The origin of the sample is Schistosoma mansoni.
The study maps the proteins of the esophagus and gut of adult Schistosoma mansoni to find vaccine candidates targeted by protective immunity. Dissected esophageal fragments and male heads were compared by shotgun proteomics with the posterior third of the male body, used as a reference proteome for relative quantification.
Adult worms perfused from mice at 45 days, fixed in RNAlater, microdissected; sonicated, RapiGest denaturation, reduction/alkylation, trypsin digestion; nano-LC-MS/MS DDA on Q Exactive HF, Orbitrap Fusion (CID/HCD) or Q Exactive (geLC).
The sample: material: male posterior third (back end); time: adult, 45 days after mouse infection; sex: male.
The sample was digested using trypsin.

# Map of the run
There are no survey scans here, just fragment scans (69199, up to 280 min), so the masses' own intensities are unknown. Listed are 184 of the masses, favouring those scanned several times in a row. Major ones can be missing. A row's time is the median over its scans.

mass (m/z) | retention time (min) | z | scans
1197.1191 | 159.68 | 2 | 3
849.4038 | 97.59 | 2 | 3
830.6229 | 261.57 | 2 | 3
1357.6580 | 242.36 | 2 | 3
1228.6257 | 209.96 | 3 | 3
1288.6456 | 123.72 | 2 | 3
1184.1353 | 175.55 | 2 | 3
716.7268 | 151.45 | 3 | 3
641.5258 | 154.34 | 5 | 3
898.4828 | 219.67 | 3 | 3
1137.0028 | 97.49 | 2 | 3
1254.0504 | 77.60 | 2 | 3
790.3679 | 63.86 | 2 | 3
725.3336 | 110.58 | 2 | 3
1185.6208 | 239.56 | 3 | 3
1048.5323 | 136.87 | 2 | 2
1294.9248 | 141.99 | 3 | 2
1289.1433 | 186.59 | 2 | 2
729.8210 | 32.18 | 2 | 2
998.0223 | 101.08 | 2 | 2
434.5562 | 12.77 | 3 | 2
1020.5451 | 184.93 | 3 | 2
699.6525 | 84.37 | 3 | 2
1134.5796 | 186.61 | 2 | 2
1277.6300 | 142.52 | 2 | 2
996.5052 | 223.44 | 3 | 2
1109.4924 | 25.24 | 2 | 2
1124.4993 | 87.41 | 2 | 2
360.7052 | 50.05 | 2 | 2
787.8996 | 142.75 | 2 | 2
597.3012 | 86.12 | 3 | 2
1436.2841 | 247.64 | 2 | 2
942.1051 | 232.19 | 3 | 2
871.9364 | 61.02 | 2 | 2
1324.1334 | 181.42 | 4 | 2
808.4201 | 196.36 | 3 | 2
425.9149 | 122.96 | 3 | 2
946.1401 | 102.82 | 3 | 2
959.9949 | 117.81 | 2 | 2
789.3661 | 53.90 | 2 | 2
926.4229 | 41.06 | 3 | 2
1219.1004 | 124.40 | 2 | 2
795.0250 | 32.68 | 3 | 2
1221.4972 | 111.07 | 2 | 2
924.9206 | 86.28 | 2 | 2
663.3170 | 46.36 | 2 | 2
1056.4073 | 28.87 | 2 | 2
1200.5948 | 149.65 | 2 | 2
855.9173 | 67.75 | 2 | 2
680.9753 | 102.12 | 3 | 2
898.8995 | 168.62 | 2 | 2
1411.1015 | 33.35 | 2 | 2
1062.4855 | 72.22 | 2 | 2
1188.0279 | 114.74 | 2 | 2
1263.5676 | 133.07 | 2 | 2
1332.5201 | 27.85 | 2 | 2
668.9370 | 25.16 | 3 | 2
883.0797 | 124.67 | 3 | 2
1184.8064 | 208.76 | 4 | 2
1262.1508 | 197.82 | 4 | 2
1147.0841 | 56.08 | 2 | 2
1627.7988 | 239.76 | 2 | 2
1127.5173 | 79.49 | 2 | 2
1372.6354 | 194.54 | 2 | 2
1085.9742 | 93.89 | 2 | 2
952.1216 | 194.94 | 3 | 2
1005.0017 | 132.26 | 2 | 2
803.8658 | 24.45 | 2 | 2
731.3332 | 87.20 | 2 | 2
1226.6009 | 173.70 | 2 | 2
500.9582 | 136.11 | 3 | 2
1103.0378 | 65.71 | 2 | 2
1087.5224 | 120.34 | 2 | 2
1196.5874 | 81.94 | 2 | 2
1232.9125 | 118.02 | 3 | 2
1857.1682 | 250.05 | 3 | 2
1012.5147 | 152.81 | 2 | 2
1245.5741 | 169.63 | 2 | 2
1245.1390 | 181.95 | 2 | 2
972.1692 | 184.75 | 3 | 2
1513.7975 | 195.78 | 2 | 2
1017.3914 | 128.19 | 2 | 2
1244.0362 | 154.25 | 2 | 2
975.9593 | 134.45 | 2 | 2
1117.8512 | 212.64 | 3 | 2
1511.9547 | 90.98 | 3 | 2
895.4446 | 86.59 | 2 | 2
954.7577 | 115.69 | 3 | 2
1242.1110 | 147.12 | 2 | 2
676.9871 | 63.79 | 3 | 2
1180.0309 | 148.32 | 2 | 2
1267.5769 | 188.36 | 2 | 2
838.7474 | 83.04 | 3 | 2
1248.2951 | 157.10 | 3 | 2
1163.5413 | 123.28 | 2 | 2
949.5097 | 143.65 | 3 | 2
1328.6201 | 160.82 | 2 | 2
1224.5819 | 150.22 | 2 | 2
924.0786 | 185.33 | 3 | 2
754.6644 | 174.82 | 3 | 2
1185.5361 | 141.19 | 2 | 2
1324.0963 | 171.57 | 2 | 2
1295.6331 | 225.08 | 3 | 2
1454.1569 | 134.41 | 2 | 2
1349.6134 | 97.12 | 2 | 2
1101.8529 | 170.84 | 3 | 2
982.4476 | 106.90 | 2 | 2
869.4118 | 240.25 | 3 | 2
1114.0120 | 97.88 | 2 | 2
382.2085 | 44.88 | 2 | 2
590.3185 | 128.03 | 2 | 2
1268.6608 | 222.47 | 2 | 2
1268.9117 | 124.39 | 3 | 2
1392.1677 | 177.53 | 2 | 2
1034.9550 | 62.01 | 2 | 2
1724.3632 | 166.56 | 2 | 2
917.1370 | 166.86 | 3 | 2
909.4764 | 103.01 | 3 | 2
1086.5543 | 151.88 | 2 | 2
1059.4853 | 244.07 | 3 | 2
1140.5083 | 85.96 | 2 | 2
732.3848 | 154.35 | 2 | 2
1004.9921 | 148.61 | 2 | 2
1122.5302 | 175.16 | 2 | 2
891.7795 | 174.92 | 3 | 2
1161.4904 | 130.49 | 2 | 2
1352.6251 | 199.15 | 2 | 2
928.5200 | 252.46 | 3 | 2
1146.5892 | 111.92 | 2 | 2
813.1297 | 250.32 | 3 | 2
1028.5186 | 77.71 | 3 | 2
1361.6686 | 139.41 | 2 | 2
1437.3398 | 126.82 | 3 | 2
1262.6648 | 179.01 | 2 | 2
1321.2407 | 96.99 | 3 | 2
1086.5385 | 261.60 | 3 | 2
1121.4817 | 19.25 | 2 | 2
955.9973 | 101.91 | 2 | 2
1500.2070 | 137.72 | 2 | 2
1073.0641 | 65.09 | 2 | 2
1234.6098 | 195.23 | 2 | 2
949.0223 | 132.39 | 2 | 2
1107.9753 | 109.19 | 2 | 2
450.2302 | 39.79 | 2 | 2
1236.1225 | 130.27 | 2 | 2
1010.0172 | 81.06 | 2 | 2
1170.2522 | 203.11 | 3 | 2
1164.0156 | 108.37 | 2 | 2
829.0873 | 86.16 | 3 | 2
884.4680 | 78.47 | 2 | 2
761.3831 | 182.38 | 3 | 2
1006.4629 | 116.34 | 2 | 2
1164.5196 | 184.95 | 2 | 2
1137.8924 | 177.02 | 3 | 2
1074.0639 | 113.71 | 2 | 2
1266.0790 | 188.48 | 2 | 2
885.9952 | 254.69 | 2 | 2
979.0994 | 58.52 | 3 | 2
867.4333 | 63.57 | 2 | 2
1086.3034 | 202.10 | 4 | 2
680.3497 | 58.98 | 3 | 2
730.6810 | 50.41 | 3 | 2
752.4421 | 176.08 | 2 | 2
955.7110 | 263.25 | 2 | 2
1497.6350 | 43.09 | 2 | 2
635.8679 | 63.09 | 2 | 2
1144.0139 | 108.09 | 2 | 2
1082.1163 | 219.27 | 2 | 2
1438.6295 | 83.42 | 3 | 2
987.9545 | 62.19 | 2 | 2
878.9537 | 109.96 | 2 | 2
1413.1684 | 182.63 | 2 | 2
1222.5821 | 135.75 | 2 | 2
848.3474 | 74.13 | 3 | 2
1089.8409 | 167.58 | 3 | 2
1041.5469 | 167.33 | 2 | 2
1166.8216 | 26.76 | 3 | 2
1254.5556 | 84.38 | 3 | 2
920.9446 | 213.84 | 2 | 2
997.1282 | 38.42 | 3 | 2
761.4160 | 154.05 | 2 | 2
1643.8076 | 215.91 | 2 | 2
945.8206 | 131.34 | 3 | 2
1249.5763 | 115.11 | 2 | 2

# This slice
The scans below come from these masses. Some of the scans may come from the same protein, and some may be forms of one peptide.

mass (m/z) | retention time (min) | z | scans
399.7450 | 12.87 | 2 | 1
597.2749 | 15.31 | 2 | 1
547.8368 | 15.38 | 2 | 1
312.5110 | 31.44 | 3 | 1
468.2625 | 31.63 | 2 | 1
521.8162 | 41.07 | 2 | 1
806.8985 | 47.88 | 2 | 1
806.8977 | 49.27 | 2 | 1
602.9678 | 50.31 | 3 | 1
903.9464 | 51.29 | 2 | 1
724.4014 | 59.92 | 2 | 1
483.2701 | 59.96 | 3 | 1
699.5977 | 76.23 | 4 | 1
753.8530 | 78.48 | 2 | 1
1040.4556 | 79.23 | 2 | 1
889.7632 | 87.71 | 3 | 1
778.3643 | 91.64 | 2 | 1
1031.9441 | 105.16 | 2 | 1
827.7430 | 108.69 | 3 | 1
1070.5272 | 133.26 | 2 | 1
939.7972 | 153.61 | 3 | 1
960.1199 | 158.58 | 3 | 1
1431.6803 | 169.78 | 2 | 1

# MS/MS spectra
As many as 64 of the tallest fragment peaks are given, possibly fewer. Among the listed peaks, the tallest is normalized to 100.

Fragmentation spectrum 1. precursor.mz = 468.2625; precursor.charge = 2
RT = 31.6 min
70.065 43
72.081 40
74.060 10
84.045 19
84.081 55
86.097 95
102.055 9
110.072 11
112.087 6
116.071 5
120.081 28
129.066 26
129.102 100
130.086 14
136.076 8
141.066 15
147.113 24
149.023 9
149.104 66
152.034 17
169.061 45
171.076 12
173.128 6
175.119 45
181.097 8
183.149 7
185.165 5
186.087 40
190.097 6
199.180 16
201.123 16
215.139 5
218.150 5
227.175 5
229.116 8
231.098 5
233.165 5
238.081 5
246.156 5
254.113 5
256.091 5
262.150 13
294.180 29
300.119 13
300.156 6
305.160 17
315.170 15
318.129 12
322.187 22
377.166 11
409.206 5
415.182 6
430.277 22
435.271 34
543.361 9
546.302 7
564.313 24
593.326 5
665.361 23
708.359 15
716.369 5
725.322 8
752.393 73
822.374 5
Rank 1: VKDLADFK
How sure: secure, 99%
Source protein: Filamin (A0A3Q0KB95)
Assigned peaks: imm V (72.081) | imm K-NH3 (84.081) | imm L/I (86.097) | imm F (120.081) | y1-H2O (129.102) | y1-NH3 (130.086) | y1 (147.113) | y2 (294.180) | internal DLA (300.156) | y3 (409.206) | internal DLAD (415.182) | y5 (593.326) | y6 (708.359)
Probably mixed in: GQSTEIFR/2 at m/z 469.24, with y1 (175.119) | b2 (186.087) | y2 (322.187) | y3 (435.271) | y4 (564.313) | y5 (665.361) | y6 (752.393)

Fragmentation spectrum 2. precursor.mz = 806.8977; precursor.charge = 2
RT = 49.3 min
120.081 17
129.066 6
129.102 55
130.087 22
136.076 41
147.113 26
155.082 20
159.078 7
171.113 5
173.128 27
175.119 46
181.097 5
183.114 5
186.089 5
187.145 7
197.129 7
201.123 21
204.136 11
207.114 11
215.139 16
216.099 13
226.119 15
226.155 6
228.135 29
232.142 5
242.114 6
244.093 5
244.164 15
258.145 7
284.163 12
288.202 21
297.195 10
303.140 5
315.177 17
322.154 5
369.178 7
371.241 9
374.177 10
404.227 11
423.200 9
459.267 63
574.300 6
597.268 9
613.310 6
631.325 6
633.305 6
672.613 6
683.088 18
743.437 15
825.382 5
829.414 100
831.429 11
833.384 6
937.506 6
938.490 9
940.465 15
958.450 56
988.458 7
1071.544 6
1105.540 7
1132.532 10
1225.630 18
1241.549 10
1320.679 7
Rank 1: ATASGPGIEPTGN(deam)QVGR
How sure: probable, 95%
Source protein: Filamin (A0A3Q0KB95)
Assigned peaks: b2-H2O (155.082) | y1 (175.119) | internal ASG (216.099) | b3-H2O (226.119) | y2 (232.142) | internal SGP (242.114) | y4 (459.267) | y5 (574.300) | y12²⁺ (613.310) | y6 (631.325) | y13-NH3²⁺ (633.305) | y8 (829.414) | y9-H2O (940.465) | y9 (958.450) | y10 (1071.544) | y12 (1225.630)

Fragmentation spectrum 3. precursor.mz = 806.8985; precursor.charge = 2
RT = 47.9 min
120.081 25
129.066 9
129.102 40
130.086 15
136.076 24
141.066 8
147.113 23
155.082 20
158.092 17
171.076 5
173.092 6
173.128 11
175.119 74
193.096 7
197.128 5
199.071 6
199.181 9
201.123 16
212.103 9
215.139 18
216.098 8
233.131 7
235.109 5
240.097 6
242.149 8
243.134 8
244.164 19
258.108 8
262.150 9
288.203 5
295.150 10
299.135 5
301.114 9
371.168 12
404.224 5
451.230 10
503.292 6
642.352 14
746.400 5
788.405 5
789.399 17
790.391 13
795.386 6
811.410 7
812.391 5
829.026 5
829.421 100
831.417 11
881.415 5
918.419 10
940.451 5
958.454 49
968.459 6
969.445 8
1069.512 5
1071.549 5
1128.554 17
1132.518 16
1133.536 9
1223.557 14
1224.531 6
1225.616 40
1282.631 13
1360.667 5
The same precursor as scan 2. The peaks in common include that scan's y1, y8, y9, y10 and y12.
Rank 1: ATASGPGIEPTGN(deam)QVGR
How sure: favoured, 65%
Other contenders: ATASGPGIEPTGNQ(deam)VGR [outside chance, 30%]
The site of the modification is ambiguous.
Source protein: Filamin (A0A3Q0KB95)
Assigned peaks for the first candidate: b2-H2O (155.082) | y1-NH3 (158.092) | b2 (173.092) | y1 (175.119) | internal GPG (212.103) | internal IE-CO (215.139) | internal ASG (216.098) | internal IE (243.134) | internal SGPG (299.135) | internal GN(deam)Q (301.114) | y8-H2O (811.410) | y8-NH3 (812.391) | y8 (829.421) | y9-H2O (940.451) | y9 (958.454) | y10 (1071.549) | y11 (1128.554) | y12 (1225.616) | y13 (1282.631)

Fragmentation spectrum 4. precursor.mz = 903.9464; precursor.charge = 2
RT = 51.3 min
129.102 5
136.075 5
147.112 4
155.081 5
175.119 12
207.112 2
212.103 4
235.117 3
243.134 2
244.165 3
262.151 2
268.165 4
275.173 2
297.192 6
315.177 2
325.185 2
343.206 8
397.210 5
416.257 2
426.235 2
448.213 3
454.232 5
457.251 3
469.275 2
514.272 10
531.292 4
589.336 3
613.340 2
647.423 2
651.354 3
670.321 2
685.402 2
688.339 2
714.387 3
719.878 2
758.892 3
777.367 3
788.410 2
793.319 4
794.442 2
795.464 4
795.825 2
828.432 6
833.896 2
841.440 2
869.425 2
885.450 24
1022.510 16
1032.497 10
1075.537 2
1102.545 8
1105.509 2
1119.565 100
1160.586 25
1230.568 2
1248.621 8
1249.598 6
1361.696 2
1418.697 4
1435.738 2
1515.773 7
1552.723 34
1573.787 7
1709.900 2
Rank 1: AYGPGLEPHGNTVGNPAR
How sure: secure, 99%
Source protein: Filamin (A0A3Q0KB95)
Assigned peaks: imm Y (136.075) | internal GP (155.081) | y1 (175.119) | a2 (207.112) | internal NP (212.103) | internal PH (235.117) | internal LE (243.134) | internal PGL (268.165) | internal GPGL (325.185) | y3 (343.206) | internal PGLE (397.210) | y4 (457.251) | y5 (514.272) | y6 (613.340) | b7-H2O (670.321) | b7 (688.339) | y7 (714.387) | y8 (828.432) | y9 (885.450) | y10 (1022.510) | y11-NH3 (1102.545) | y11 (1119.565) | y12 (1248.621) | y13 (1361.696) | y14 (1418.697) | y15 (1515.773)

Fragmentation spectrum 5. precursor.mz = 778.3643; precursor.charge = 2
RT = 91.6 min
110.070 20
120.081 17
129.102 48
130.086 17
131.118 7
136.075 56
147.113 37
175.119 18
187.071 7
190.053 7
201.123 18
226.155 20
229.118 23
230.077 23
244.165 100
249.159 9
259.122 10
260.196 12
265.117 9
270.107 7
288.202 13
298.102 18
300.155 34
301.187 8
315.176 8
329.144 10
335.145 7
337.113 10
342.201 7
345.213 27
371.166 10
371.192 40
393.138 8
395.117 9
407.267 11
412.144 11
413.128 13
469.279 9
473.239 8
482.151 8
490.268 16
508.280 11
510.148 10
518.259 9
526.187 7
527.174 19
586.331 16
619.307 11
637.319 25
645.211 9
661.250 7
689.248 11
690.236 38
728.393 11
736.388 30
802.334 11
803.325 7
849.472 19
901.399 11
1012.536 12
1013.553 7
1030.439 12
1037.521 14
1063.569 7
Rank 1: QGEDNYLVEYTPK
How sure: secure, 99%
Source protein: Filamin (A0A3Q0KB95)
Assigned peaks: y1-H2O (129.102) | y1-NH3 (130.086) | imm Y (136.075) | y1 (147.113) | internal GE (187.071) | internal VE-CO (201.123) | y2-H2O (226.155) | internal VE (229.118) | internal DN (230.077) | y2 (244.165) | internal YT (265.117) | b3-NH3 (298.102) | internal LVE (342.201) | y3 (345.213) | internal DNY (393.138) | b4-H2O (412.144) | b4-NH3 (413.128) | y4-H2O (490.268) | y4 (508.280) | b5-H2O (526.187) | b5-NH3 (527.174) | y5-H2O (619.307) | y5 (637.319) | b6-H2O (689.248) | b6-NH3 (690.236) | y6 (736.388) | b7-H2O (802.334) | b7-NH3 (803.325) | y7 (849.472) | b8-H2O (901.399) | y8 (1012.536) | b9-H2O (1030.439)

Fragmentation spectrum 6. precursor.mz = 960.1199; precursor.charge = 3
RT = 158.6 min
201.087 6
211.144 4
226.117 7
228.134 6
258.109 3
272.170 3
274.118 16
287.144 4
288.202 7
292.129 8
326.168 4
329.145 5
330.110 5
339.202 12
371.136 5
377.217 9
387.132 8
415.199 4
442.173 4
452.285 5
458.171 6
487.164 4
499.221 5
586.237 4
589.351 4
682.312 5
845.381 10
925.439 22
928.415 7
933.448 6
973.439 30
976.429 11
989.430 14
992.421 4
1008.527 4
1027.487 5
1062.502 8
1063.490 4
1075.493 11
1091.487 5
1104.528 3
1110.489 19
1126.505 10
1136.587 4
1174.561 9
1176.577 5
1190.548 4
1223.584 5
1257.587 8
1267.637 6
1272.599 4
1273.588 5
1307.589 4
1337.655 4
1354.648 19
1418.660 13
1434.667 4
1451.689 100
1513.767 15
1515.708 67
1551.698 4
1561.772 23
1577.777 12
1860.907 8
Rank 1: EAM(ox)GAAEQWLDVPQLIHPEEMTNPR
How sure: probable, 90%
Source protein: Filamin (A0A3Q0KB95)
Assigned peaks: b2 (201.087) | y2 (272.170) | b3-H2O (330.110) | b4-H2O (387.132) | b5-H2O (458.171) | y8 (973.439) | y9 (1110.489) | y10 (1223.584) | y22-NH3²⁺ (1257.587) | y13 (1561.772)

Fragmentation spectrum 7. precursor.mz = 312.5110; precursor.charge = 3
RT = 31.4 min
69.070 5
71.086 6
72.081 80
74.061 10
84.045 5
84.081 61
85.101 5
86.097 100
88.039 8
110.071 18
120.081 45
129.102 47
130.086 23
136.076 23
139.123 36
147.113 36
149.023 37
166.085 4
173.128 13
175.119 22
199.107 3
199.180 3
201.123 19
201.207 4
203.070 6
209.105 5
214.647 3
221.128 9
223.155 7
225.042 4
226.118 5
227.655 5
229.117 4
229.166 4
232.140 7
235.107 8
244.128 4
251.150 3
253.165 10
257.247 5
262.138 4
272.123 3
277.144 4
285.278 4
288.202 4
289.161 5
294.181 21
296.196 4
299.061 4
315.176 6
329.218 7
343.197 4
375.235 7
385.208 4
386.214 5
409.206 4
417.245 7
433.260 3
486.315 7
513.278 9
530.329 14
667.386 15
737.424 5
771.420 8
Same neutral mass as scan 1, in a different charge state and at about the same time. Recurring here: that scan's y1, y2 and y3.
Rank 1: VKDLADFK
How sure: probable, 85%
Other contenders: something else [outside chance, 15%]
Source protein: Filamin (A0A3Q0KB95)
Assigned peaks: imm V (72.081) | y1²⁺ (74.061) | imm K-NH3 (84.081) | imm L/I (86.097) | imm D (88.039) | imm F (120.081) | y1-H2O (129.102) | y1-NH3 (130.086) | y1 (147.113) | y2 (294.181) | b3 (343.197) | y3 (409.206)

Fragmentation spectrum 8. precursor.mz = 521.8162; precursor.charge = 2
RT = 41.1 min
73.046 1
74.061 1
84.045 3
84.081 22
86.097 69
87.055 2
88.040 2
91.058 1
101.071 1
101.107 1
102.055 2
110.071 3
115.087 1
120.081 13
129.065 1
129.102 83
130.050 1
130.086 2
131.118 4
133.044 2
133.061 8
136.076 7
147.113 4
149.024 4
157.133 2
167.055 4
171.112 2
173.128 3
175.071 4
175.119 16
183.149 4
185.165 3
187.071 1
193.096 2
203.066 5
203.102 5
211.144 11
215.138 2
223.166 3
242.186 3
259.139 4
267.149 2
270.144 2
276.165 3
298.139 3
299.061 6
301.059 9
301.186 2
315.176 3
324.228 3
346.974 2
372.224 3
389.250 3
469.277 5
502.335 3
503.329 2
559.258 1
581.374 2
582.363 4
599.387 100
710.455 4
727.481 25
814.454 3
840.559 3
Rank 1: DSIKPLITR
How sure: secure, 99%
Source protein: Filamin (A0A3Q0KB95)
Assigned peaks: imm T (74.061) | imm K-NH3 (84.081) | imm L/I (86.097) | a1 (88.040) | imm K (101.107) | a2 (175.071) | y1 (175.119) | internal PL-CO (183.149) | b2 (203.066) | internal PL (211.144) | internal IT (215.138) | internal IK (242.186) | y2-NH3 (259.139) | y2 (276.165) | b3-H2O (298.139) | internal PLI (324.228) | y3-NH3 (372.224) | y3 (389.250) | y4 (502.335) | y5-H2O (581.374) | y5-NH3 (582.363) | y5 (599.387) | y6-NH3 (710.455) | y6 (727.481) | y7 (840.559)

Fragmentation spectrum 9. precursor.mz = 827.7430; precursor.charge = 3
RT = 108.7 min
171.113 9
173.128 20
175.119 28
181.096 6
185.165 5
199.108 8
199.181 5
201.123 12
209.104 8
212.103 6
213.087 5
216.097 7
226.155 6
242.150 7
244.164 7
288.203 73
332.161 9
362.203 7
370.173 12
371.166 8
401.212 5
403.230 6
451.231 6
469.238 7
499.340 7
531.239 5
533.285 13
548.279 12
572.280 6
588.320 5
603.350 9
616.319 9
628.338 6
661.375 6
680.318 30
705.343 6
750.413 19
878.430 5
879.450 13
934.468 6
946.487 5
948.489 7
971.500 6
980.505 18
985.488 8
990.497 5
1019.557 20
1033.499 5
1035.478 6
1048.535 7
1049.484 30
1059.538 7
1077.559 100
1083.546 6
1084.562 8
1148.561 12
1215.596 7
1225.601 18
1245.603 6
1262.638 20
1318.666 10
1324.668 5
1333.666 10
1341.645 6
Rank 1: AHGPGIM(ox)PTGNVAGQPTEFTVDIR
How sure: secure, 99%
Source protein: Filamin (A0A3Q0KB95)
Assigned peaks: internal GI (171.113) | internal TV-CO (173.128) | y1 (175.119) | internal PT-H2O (181.096) | internal PT (199.108) | internal TV (201.123) | b2 (209.104) | internal GPG (212.103) | y2 (288.203) | internal PTGN (370.173) | y3 (403.230) | internal PTGNV (469.238) | b6 (533.285) | y5 (603.350) | b7-CH4SO (616.319) | b7 (680.318) | y6 (750.413) | b9 (878.430) | y7 (879.450) | y8 (980.505) | b11-CH4SO (985.488) | b11 (1049.484) | y9-H2O (1059.538) | y9 (1077.559) | b12 (1148.561) | y11-NH3 (1245.603) | y11 (1262.638) | y12 (1333.666)

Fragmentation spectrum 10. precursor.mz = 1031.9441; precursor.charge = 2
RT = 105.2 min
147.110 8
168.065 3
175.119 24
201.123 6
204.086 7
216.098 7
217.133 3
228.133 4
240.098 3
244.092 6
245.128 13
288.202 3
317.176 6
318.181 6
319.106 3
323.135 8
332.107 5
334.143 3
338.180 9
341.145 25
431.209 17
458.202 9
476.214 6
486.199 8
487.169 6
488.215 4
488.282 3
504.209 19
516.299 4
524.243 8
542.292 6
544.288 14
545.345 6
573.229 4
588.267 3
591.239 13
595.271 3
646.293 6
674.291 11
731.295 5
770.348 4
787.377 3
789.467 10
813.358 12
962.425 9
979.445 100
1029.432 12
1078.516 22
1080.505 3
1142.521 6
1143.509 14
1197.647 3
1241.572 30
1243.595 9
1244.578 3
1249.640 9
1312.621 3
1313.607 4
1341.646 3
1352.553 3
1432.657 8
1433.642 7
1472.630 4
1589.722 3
Rank 1: (pyro)-QQTYSC(cam)AYVPTQEGEYR
How sure: secure, 99%
Source protein: Filamin (A0A3Q0KB95)
Assigned peaks: y1 (175.119) | b2 (240.098) | internal SC(cam)A (319.106) | b3-H2O (323.135) | y2 (338.180) | b3 (341.145) | a4 (476.214) | b4-H2O (486.199) | b4 (504.209) | y4 (524.243) | b5-H2O (573.229) | b5 (591.239) | y8-NH3 (962.425) | y8 (979.445) | y9 (1078.516) | y10 (1241.572) | y11 (1312.621) | y12 (1472.630)

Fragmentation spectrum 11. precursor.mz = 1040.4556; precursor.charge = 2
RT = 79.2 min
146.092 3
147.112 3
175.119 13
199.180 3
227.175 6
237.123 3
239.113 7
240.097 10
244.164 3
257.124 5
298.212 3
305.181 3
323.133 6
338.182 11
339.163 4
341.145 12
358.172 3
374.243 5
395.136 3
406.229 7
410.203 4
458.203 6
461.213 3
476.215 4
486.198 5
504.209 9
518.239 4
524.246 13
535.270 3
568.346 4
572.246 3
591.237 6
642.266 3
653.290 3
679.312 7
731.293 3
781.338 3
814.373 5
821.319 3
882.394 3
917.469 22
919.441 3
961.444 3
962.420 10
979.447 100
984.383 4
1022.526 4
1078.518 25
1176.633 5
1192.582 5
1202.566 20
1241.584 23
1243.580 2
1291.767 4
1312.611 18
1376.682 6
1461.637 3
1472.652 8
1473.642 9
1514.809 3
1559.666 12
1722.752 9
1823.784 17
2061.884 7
Compared with scan 10, the neutral mass is about 17.02 Da heavier. The peaks in common include scan 10's y1, y2, y4, y8, y9, y10, y11 and y12. Moved by the same mass: that scan's b2 to 257.124, b3 to 358.172.
Rank 1: QQTYSC(cam)AYVPTQEGEYR
How sure: secure, 99%
Source protein: Filamin (A0A3Q0KB95)
Assigned peaks: y1 (175.119) | b2-H2O (239.113) | b2-NH3 (240.097) | b2 (257.124) | y2 (338.182) | b3-NH3 (341.145) | b3 (358.172) | internal C(cam)AY (395.136) | b4-NH3 (504.209) | y4 (524.246) | b5-NH3 (591.237) | y5 (653.290) | y6 (781.338) | b7-H2O (821.319) | y7 (882.394) | y8-H2O (961.444) | y8-NH3 (962.420) | y8 (979.447) | b8-H2O (984.383) | y9 (1078.518) | y10 (1241.584) | y11 (1312.611) | y12 (1472.652) | y13 (1559.666) | y14 (1722.752) | y15 (1823.784)

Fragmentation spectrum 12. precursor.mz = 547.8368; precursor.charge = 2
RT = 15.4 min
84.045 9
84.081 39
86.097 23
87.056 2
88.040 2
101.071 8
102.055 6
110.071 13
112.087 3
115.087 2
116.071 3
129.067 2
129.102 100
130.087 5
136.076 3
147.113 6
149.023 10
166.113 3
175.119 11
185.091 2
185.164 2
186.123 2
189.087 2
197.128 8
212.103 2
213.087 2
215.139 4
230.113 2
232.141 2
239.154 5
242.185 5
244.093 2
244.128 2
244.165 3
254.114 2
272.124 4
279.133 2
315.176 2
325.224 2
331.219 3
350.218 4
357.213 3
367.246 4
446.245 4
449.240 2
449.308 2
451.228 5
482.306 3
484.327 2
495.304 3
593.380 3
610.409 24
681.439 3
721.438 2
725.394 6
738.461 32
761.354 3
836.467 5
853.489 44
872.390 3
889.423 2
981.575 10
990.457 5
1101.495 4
Rank 1: LKDGAPLRPK
How sure: secure, 99%
Source protein: Filamin (A0A3Q0KB95)
Assigned peaks: imm K-NH3 (84.081) | imm L/I (86.097) | imm D (88.040) | imm R-NH3 (112.087) | y1-H2O (129.102) | y1-NH3 (130.087) | y1 (147.113) | b2 (242.185) | internal DGA (244.093) | y2 (244.165) | b3 (357.213) | internal PLR (367.246) | y5-NH3 (593.380) | y5 (610.409) | y6 (681.439) | y7-NH3 (721.438) | y7 (738.461) | y8-NH3 (836.467) | y8 (853.489) | y9 (981.575)

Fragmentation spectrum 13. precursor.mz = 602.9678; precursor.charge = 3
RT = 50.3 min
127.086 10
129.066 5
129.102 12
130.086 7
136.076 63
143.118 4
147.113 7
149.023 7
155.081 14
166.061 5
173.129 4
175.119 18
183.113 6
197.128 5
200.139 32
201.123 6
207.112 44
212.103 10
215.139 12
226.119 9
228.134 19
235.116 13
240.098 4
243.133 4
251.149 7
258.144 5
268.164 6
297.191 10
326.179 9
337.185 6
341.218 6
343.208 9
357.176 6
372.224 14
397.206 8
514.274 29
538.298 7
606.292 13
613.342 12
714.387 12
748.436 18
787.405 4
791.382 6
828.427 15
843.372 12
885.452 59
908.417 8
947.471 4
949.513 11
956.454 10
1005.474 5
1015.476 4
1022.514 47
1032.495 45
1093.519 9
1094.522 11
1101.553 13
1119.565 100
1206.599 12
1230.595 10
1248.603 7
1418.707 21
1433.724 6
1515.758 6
The same neutral mass as scan 4, in a different charge state. Recurring here: that scan's y7, y8, y9, y10, y11, y12, y14 and y15.
Rank 1: AYGPGLEPHGNTVGNPAR
How sure: secure, 99%
Source protein: Filamin (A0A3Q0KB95)
Assigned peaks: internal GP-CO (127.086) | imm Y (136.076) | internal GP (155.081) | internal TV-CO (173.129) | y1 (175.119) | internal TV-H2O (183.113) | internal TV (201.123) | a2 (207.112) | internal NP (212.103) | internal LE-CO (215.139) | internal LE (243.133) | internal TVG (258.144) | internal PGL (268.164) | y3-NH3 (326.179) | y3 (343.208) | internal PGLE (397.206) | y5 (514.274) | y6 (613.342) | y7 (714.387) | y8 (828.427) | y9 (885.452) | y10-NH3 (1005.474) | y10 (1022.514) | b11 (1093.519) | b11 M+1 (1094.522) | y11-H2O (1101.553) | y11 (1119.565) | y12-H2O (1230.595) | y12 (1248.603) | y14 (1418.707) | y15 (1515.758)

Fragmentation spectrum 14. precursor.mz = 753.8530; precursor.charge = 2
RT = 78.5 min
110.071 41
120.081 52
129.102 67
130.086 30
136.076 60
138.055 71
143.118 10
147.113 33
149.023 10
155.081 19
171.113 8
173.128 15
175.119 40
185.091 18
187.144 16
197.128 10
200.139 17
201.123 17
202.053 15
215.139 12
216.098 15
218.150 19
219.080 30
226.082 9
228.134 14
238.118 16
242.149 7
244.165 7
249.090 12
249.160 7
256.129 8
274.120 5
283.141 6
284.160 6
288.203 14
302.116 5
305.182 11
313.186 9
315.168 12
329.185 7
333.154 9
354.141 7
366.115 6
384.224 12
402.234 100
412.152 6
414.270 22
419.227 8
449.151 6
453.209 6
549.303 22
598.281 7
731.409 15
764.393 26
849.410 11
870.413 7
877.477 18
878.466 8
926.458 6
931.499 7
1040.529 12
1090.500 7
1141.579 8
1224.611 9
Rank 1: AM(ox)M(ox)TYLSQFPSAK
How sure: secure, 99%
Source protein: Filamin (A0A3Q0KB95)
Assigned peaks: imm F (120.081) | y1-H2O (129.102) | y1-NH3 (130.086) | imm Y (136.076) | y1 (147.113) | b2-CH4SO (155.081) | internal PS (185.091) | y2-H2O (200.139) | y2-NH3 (201.123) | internal SQ (216.098) | y2 (218.150) | b2 (219.080) | internal PSA-H2O (238.118) | internal M(ox)T (249.090) | internal PSA (256.129) | b3-CH4SO (302.116) | y3 (305.182) | b3 (366.115) | y4-H2O (384.224) | y4 (402.234) | internal M(ox)TY (412.152) | b4-H2O (449.151) | y5 (549.303) | y7 (764.393) | y8 (877.477) | y10 (1141.579)

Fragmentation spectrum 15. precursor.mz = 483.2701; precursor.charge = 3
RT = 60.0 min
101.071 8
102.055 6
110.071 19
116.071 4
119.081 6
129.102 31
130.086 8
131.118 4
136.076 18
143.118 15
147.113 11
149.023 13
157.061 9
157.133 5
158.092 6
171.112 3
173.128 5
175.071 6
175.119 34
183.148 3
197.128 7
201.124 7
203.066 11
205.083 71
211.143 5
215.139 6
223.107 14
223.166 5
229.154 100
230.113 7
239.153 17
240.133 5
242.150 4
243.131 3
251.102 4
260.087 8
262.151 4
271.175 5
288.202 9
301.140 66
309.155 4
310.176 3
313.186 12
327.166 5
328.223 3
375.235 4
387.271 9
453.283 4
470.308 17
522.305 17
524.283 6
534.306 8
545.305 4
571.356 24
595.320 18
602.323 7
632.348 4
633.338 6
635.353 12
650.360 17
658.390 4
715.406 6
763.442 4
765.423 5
Rank 1: TQKLENVTM(ox)VLR
How sure: probable, 90%
Source protein: Filamin (A0A3Q0KB95)
Assigned peaks: imm Q (101.071) | imm E (102.055) | y1-NH3 (158.092) | y1 (175.119) | b2 (230.113) | y2-NH3 (271.175) | y2 (288.202) | y3 (387.271) | b4-H2O (453.283) | y4-CH4SO (470.308) | y4 (534.306) | y5-CH4SO (571.356) | y5 (635.353)

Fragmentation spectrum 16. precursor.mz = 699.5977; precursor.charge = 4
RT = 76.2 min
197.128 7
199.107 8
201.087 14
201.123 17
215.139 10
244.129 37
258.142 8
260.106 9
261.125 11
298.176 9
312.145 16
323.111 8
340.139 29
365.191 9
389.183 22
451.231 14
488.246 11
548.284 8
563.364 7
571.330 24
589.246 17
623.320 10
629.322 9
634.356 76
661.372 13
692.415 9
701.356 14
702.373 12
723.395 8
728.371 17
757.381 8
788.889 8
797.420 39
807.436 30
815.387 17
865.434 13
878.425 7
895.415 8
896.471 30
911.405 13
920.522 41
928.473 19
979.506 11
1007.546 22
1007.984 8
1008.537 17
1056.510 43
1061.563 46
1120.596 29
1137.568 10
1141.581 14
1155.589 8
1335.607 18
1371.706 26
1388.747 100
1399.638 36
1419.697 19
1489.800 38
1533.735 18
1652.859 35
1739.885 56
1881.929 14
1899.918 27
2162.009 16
Rank 1: KTGAYLFDC(cam)SYTPQRPGTHQVNVR
How sure: probable, 90%
Source protein: Filamin (A0A3Q0KB95)
Assigned peaks: internal HQV (365.191) | b6 (634.356) | b8-H2O (878.425) | y9 (1007.546) | y17²⁺ (1007.984) | y12-NH3 (1371.706) | y12 (1388.747) | y13 (1489.800) | y14 (1652.859) | y15 (1739.885) | y16-H2O (1881.929) | y16 (1899.918) | y18 (2162.009)

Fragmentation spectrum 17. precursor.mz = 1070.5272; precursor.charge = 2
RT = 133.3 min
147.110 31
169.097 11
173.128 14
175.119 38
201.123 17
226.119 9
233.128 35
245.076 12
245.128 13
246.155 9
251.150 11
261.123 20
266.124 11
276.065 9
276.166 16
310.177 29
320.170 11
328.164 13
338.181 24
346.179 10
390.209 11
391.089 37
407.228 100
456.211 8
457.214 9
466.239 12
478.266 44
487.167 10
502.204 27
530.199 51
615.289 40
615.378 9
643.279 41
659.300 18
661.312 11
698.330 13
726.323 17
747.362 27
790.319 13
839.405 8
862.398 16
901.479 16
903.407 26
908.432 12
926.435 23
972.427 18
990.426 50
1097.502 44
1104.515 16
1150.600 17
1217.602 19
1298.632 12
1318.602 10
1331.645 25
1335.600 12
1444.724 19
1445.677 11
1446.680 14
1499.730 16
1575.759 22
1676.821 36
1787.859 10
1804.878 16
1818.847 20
Rank 1: YGGDHIM(ox)LSPFTVEVAPYK
How sure: secure, 99%
Source protein: Filamin (A0A3Q0KB95)
Assigned peaks: y1 (147.110) | y2 (310.177) | y3-NH3 (390.209) | y3 (407.228) | y4 (478.266) | a5 (502.204) | b5 (530.199) | a6 (615.289) | b6 (643.279) | b12-H2O²⁺ (659.300) | b7-CH4SO (726.323) | b7 (790.319) | b8-CH4SO (839.405) | b8 (903.407) | b9-CH4SO (926.435) | b9-H2O (972.427) | b9 (990.426) | y10 (1150.600) | b12 (1335.600)

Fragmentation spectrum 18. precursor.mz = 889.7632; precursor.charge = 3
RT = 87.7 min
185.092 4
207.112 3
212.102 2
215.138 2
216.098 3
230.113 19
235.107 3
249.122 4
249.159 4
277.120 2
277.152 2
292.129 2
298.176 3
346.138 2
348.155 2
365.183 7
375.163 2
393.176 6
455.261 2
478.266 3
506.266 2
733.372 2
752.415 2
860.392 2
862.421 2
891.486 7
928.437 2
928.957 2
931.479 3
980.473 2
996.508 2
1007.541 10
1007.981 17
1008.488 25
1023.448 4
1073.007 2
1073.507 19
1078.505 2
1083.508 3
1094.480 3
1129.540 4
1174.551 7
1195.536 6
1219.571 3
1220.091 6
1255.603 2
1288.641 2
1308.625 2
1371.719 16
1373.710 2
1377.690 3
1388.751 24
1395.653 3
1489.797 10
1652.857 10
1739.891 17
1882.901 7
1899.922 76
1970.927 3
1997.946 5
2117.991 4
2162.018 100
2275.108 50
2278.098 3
Against scan 16, the neutral mass is about 128.09 Da lighter. The peaks in common include that scan's y9, y12, y13, y14, y15, y16, y17²⁺ and y18. Moved by the same mass: scan 16's b6 to 506.266 (b5 here).
Rank 1: TGAYLFDC(cam)SYTPQRPGTHQVNVR
How sure: secure, 99%
Source protein: Filamin (A0A3Q0KB95)
Assigned peaks: internal AY-CO (207.112) | b3-H2O (212.102) | b3 (230.113) | internal AY (235.107) | internal YL-CO (249.159) | internal YL (277.152) | internal GAY (292.129) | a4 (365.183) | b4-H2O (375.163) | b4 (393.176) | a5 (478.266) | b5 (506.266) | y6 (752.415) | y9 (1007.541) | y17²⁺ (1007.981) | y17²⁺ M+1 (1008.488) | y18-NH3²⁺ (1073.007) | y19-NH3²⁺ (1129.540) | y12-NH3 (1371.719) | y12 (1388.751) | y13 (1489.797) | y14 (1652.857) | y15 (1739.891) | y16-NH3 (1882.901) | y16 (1899.922) | y18 (2162.018) | y19 (2275.108)

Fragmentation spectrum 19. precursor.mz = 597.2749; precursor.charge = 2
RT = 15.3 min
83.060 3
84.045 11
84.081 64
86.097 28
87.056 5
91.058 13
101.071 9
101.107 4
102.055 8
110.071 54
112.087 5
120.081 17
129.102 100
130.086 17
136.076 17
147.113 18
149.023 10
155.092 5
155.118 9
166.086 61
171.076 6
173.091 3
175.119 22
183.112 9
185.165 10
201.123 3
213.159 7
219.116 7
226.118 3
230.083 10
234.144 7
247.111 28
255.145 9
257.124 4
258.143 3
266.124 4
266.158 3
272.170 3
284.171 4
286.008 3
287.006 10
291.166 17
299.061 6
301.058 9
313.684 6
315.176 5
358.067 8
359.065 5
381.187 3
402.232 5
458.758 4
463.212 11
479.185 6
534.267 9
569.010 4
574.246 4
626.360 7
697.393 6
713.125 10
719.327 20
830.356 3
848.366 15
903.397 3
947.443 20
Rank 1: VM(ox)VEGAQGDGSK
How sure: secure, 99%
Source protein: Filamin (A0A3Q0KB95)
Assigned peaks: imm E-H2O (84.045) | imm K-NH3 (84.081) | imm Q (101.071) | imm K (101.107) | imm E (102.055) | y1-H2O (129.102) | y1-NH3 (130.086) | y1 (147.113) | b2-CH4SO (183.112) | a2 (219.116) | y2 (234.144) | b2 (247.111) | internal GAQ (257.124) | y3 (291.166) | y5 (463.212) | y6-NH3 (574.246) | y8 (719.327) | y9-H2O (830.356) | y9 (848.366) | b9 (903.397) | y10 (947.443)

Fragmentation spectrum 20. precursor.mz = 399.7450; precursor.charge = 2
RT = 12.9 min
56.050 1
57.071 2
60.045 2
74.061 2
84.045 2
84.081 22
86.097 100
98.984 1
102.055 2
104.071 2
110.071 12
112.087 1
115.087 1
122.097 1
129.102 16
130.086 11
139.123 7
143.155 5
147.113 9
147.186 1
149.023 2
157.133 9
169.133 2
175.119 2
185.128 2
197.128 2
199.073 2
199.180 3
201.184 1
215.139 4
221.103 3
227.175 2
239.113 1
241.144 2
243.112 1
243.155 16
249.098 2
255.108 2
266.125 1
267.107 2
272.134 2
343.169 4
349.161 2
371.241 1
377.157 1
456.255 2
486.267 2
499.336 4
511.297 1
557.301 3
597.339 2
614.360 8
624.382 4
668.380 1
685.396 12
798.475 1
Rank 1: LADRPVK
How sure: secure, 99%
Source protein: Filamin (A0A3Q0KB95)
Assigned peaks: imm K-NH3 (84.081) | imm L/I (86.097) | imm R-NH3 (112.087) | y1-H2O (129.102) | y1-NH3 (130.086) | y1 (147.113) | a2 (157.133) | internal PV-CO (169.133) | b2 (185.128) | internal PV (197.128) | internal DR (272.134) | internal ADR (343.169) | b4 (456.255) | y4 (499.336) | y5-NH3 (597.339) | y5 (614.360) | y6 (685.396)

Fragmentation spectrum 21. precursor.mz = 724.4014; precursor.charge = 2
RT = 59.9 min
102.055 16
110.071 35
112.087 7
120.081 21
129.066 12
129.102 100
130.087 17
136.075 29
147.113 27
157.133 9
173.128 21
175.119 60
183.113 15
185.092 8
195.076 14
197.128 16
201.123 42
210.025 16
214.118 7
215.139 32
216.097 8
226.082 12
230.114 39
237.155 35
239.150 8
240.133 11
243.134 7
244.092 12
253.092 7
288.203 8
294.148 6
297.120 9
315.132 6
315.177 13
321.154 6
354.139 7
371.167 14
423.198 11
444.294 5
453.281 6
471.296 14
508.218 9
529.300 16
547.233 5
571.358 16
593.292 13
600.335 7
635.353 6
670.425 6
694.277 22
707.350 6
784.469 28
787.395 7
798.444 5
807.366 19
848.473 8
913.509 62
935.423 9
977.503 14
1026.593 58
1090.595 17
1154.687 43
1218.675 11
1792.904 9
Same neutral mass as scan 15, in a different charge state and at about the same time. The peaks in common include scan 15's b2, y1, y2 and y5.
Rank 1: TQKLENVTM(ox)VLR
How sure: secure, 99%
Source protein: Filamin (A0A3Q0KB95)
Assigned peaks: imm E (102.055) | imm R-NH3 (112.087) | y1 (175.119) | b2 (230.114) | y2 (288.203) | b4-H2O (453.281) | b4 (471.296) | y5-CH4SO (571.358) | b5 (600.335) | y5 (635.353) | y6-CH4SO (670.425) | y7-CH4SO (784.469) | y7 (848.473) | y8-CH4SO (913.509) | y8 (977.503) | y9-CH4SO (1026.593) | y9 (1090.595) | y10-CH4SO (1154.687) | y10 (1218.675)
Probably mixed in: LSANEQLGESMDR/2 at m/z 725.33, with b2 (201.123) | y4 (508.218) | y6 (694.277) | y7 (807.366) | y8 (935.423)

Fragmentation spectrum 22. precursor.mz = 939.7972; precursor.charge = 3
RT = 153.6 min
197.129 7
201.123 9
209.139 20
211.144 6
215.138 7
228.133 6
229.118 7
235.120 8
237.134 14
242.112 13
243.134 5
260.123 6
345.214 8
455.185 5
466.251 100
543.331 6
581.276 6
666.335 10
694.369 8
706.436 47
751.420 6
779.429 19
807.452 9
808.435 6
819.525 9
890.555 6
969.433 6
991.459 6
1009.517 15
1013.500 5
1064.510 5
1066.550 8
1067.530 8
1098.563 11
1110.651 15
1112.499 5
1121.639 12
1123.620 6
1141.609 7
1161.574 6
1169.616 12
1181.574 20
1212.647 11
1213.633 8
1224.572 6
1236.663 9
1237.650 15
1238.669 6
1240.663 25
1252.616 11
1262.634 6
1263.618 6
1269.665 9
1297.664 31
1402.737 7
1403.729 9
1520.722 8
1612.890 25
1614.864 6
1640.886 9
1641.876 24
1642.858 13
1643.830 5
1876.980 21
Rank 1: RTFFNIFTAAAGPGNADC(cam)VILDPHGR
How sure: secure, 99%
Source protein: Filamin (A0A3Q0KB95)
Assigned peaks: y4 (466.251) | y5 (581.276) | b5 (666.335) | y6 (694.369) | b6 (779.429) | y7 (807.452) | b8-H2O (1009.517) | y9 (1066.550) | y21-H2O²⁺ (1067.530) | b9 (1098.563) | b10 (1169.616) | y10 (1181.574) | a11 (1212.647) | b11 (1240.663) | y11 (1252.616) | b12 (1297.664) | y14 (1520.722)

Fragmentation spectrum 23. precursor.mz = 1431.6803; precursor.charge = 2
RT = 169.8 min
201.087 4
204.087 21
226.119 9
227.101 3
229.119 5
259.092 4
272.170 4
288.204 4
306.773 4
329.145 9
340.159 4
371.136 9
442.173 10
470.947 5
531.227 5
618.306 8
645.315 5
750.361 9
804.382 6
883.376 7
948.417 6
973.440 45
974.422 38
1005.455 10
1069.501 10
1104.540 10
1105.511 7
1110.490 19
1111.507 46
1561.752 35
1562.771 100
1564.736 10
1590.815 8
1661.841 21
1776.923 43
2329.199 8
Relative to scan 6, the neutral mass is about 15.99 Da lighter. Recurring here: scan 6's b2, y2, y8, y9 and y13.
Rank 1: EAMGAAEQWLDVPQLIHPEEMTNPR
How sure: probable, 90%
Source protein: Filamin (A0A3Q0KB95)
Assigned peaks: b2 (201.087) | y2 (272.170) | internal AEQ (329.145) | b4-H2O (371.136) | b5-H2O (442.173) | b6 (531.227) | y5 (618.306) | y8 (973.440) | b9 (974.422) | y9 (1110.490) | y13 (1561.752)

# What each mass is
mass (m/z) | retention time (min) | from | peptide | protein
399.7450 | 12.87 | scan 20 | LADRPVK | Filamin (A0A3Q0KB95)
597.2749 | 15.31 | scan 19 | VM(ox)VEGAQGDGSK | Filamin (A0A3Q0KB95)
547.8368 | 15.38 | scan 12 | LKDGAPLRPK | Filamin (A0A3Q0KB95)
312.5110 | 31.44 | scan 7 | VKDLADFK | Filamin (A0A3Q0KB95)
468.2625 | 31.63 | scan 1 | VKDLADFK | Filamin (A0A3Q0KB95)
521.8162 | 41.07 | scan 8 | DSIKPLITR | Filamin (A0A3Q0KB95)
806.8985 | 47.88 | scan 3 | ATASGPGIEPTGN(deam)QVGR (site uncertain) | Filamin (A0A3Q0KB95)
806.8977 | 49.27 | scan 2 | ATASGPGIEPTGN(deam)QVGR | Filamin (A0A3Q0KB95)
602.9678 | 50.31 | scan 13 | AYGPGLEPHGNTVGNPAR | Filamin (A0A3Q0KB95)
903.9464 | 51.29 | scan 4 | AYGPGLEPHGNTVGNPAR | Filamin (A0A3Q0KB95)
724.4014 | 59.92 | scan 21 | TQKLENVTM(ox)VLR | Filamin (A0A3Q0KB95)
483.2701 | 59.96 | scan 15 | TQKLENVTM(ox)VLR | Filamin (A0A3Q0KB95)
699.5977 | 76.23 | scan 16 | KTGAYLFDC(cam)SYTPQRPGTHQVNVR | Filamin (A0A3Q0KB95)
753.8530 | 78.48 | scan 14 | AM(ox)M(ox)TYLSQFPSAK | Filamin (A0A3Q0KB95)
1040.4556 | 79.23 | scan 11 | QQTYSC(cam)AYVPTQEGEYR | Filamin (A0A3Q0KB95)
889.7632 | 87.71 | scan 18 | TGAYLFDC(cam)SYTPQRPGTHQVNVR | Filamin (A0A3Q0KB95)
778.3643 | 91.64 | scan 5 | QGEDNYLVEYTPK | Filamin (A0A3Q0KB95)
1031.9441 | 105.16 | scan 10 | (pyro)-QQTYSC(cam)AYVPTQEGEYR | Filamin (A0A3Q0KB95)
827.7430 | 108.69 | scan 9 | AHGPGIM(ox)PTGNVAGQPTEFTVDIR | Filamin (A0A3Q0KB95)
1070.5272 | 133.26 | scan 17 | YGGDHIM(ox)LSPFTVEVAPYK | Filamin (A0A3Q0KB95)
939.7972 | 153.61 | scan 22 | RTFFNIFTAAAGPGNADC(cam)VILDPHGR | Filamin (A0A3Q0KB95)
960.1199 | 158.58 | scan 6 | EAM(ox)GAAEQWLDVPQLIHPEEMTNPR | Filamin (A0A3Q0KB95)
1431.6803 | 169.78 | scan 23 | EAMGAAEQWLDVPQLIHPEEMTNPR | Filamin (A0A3Q0KB95)

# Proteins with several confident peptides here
- Scans 1, 2, 3, 4, 5, 6, 7, 8, 9, 10, 11, 12, 13, 14, 15, 16, 17, 18, 19, 20, 21, 22 and 23: 17 peptides of Filamin (A0A3Q0KB95). These scans cover residues 90-101, 170-176, 217-241, 246-268, 276-293, 329-345, 362-416, 418-439, 521-528, 557-599 and 700-723 of its 2483 residues.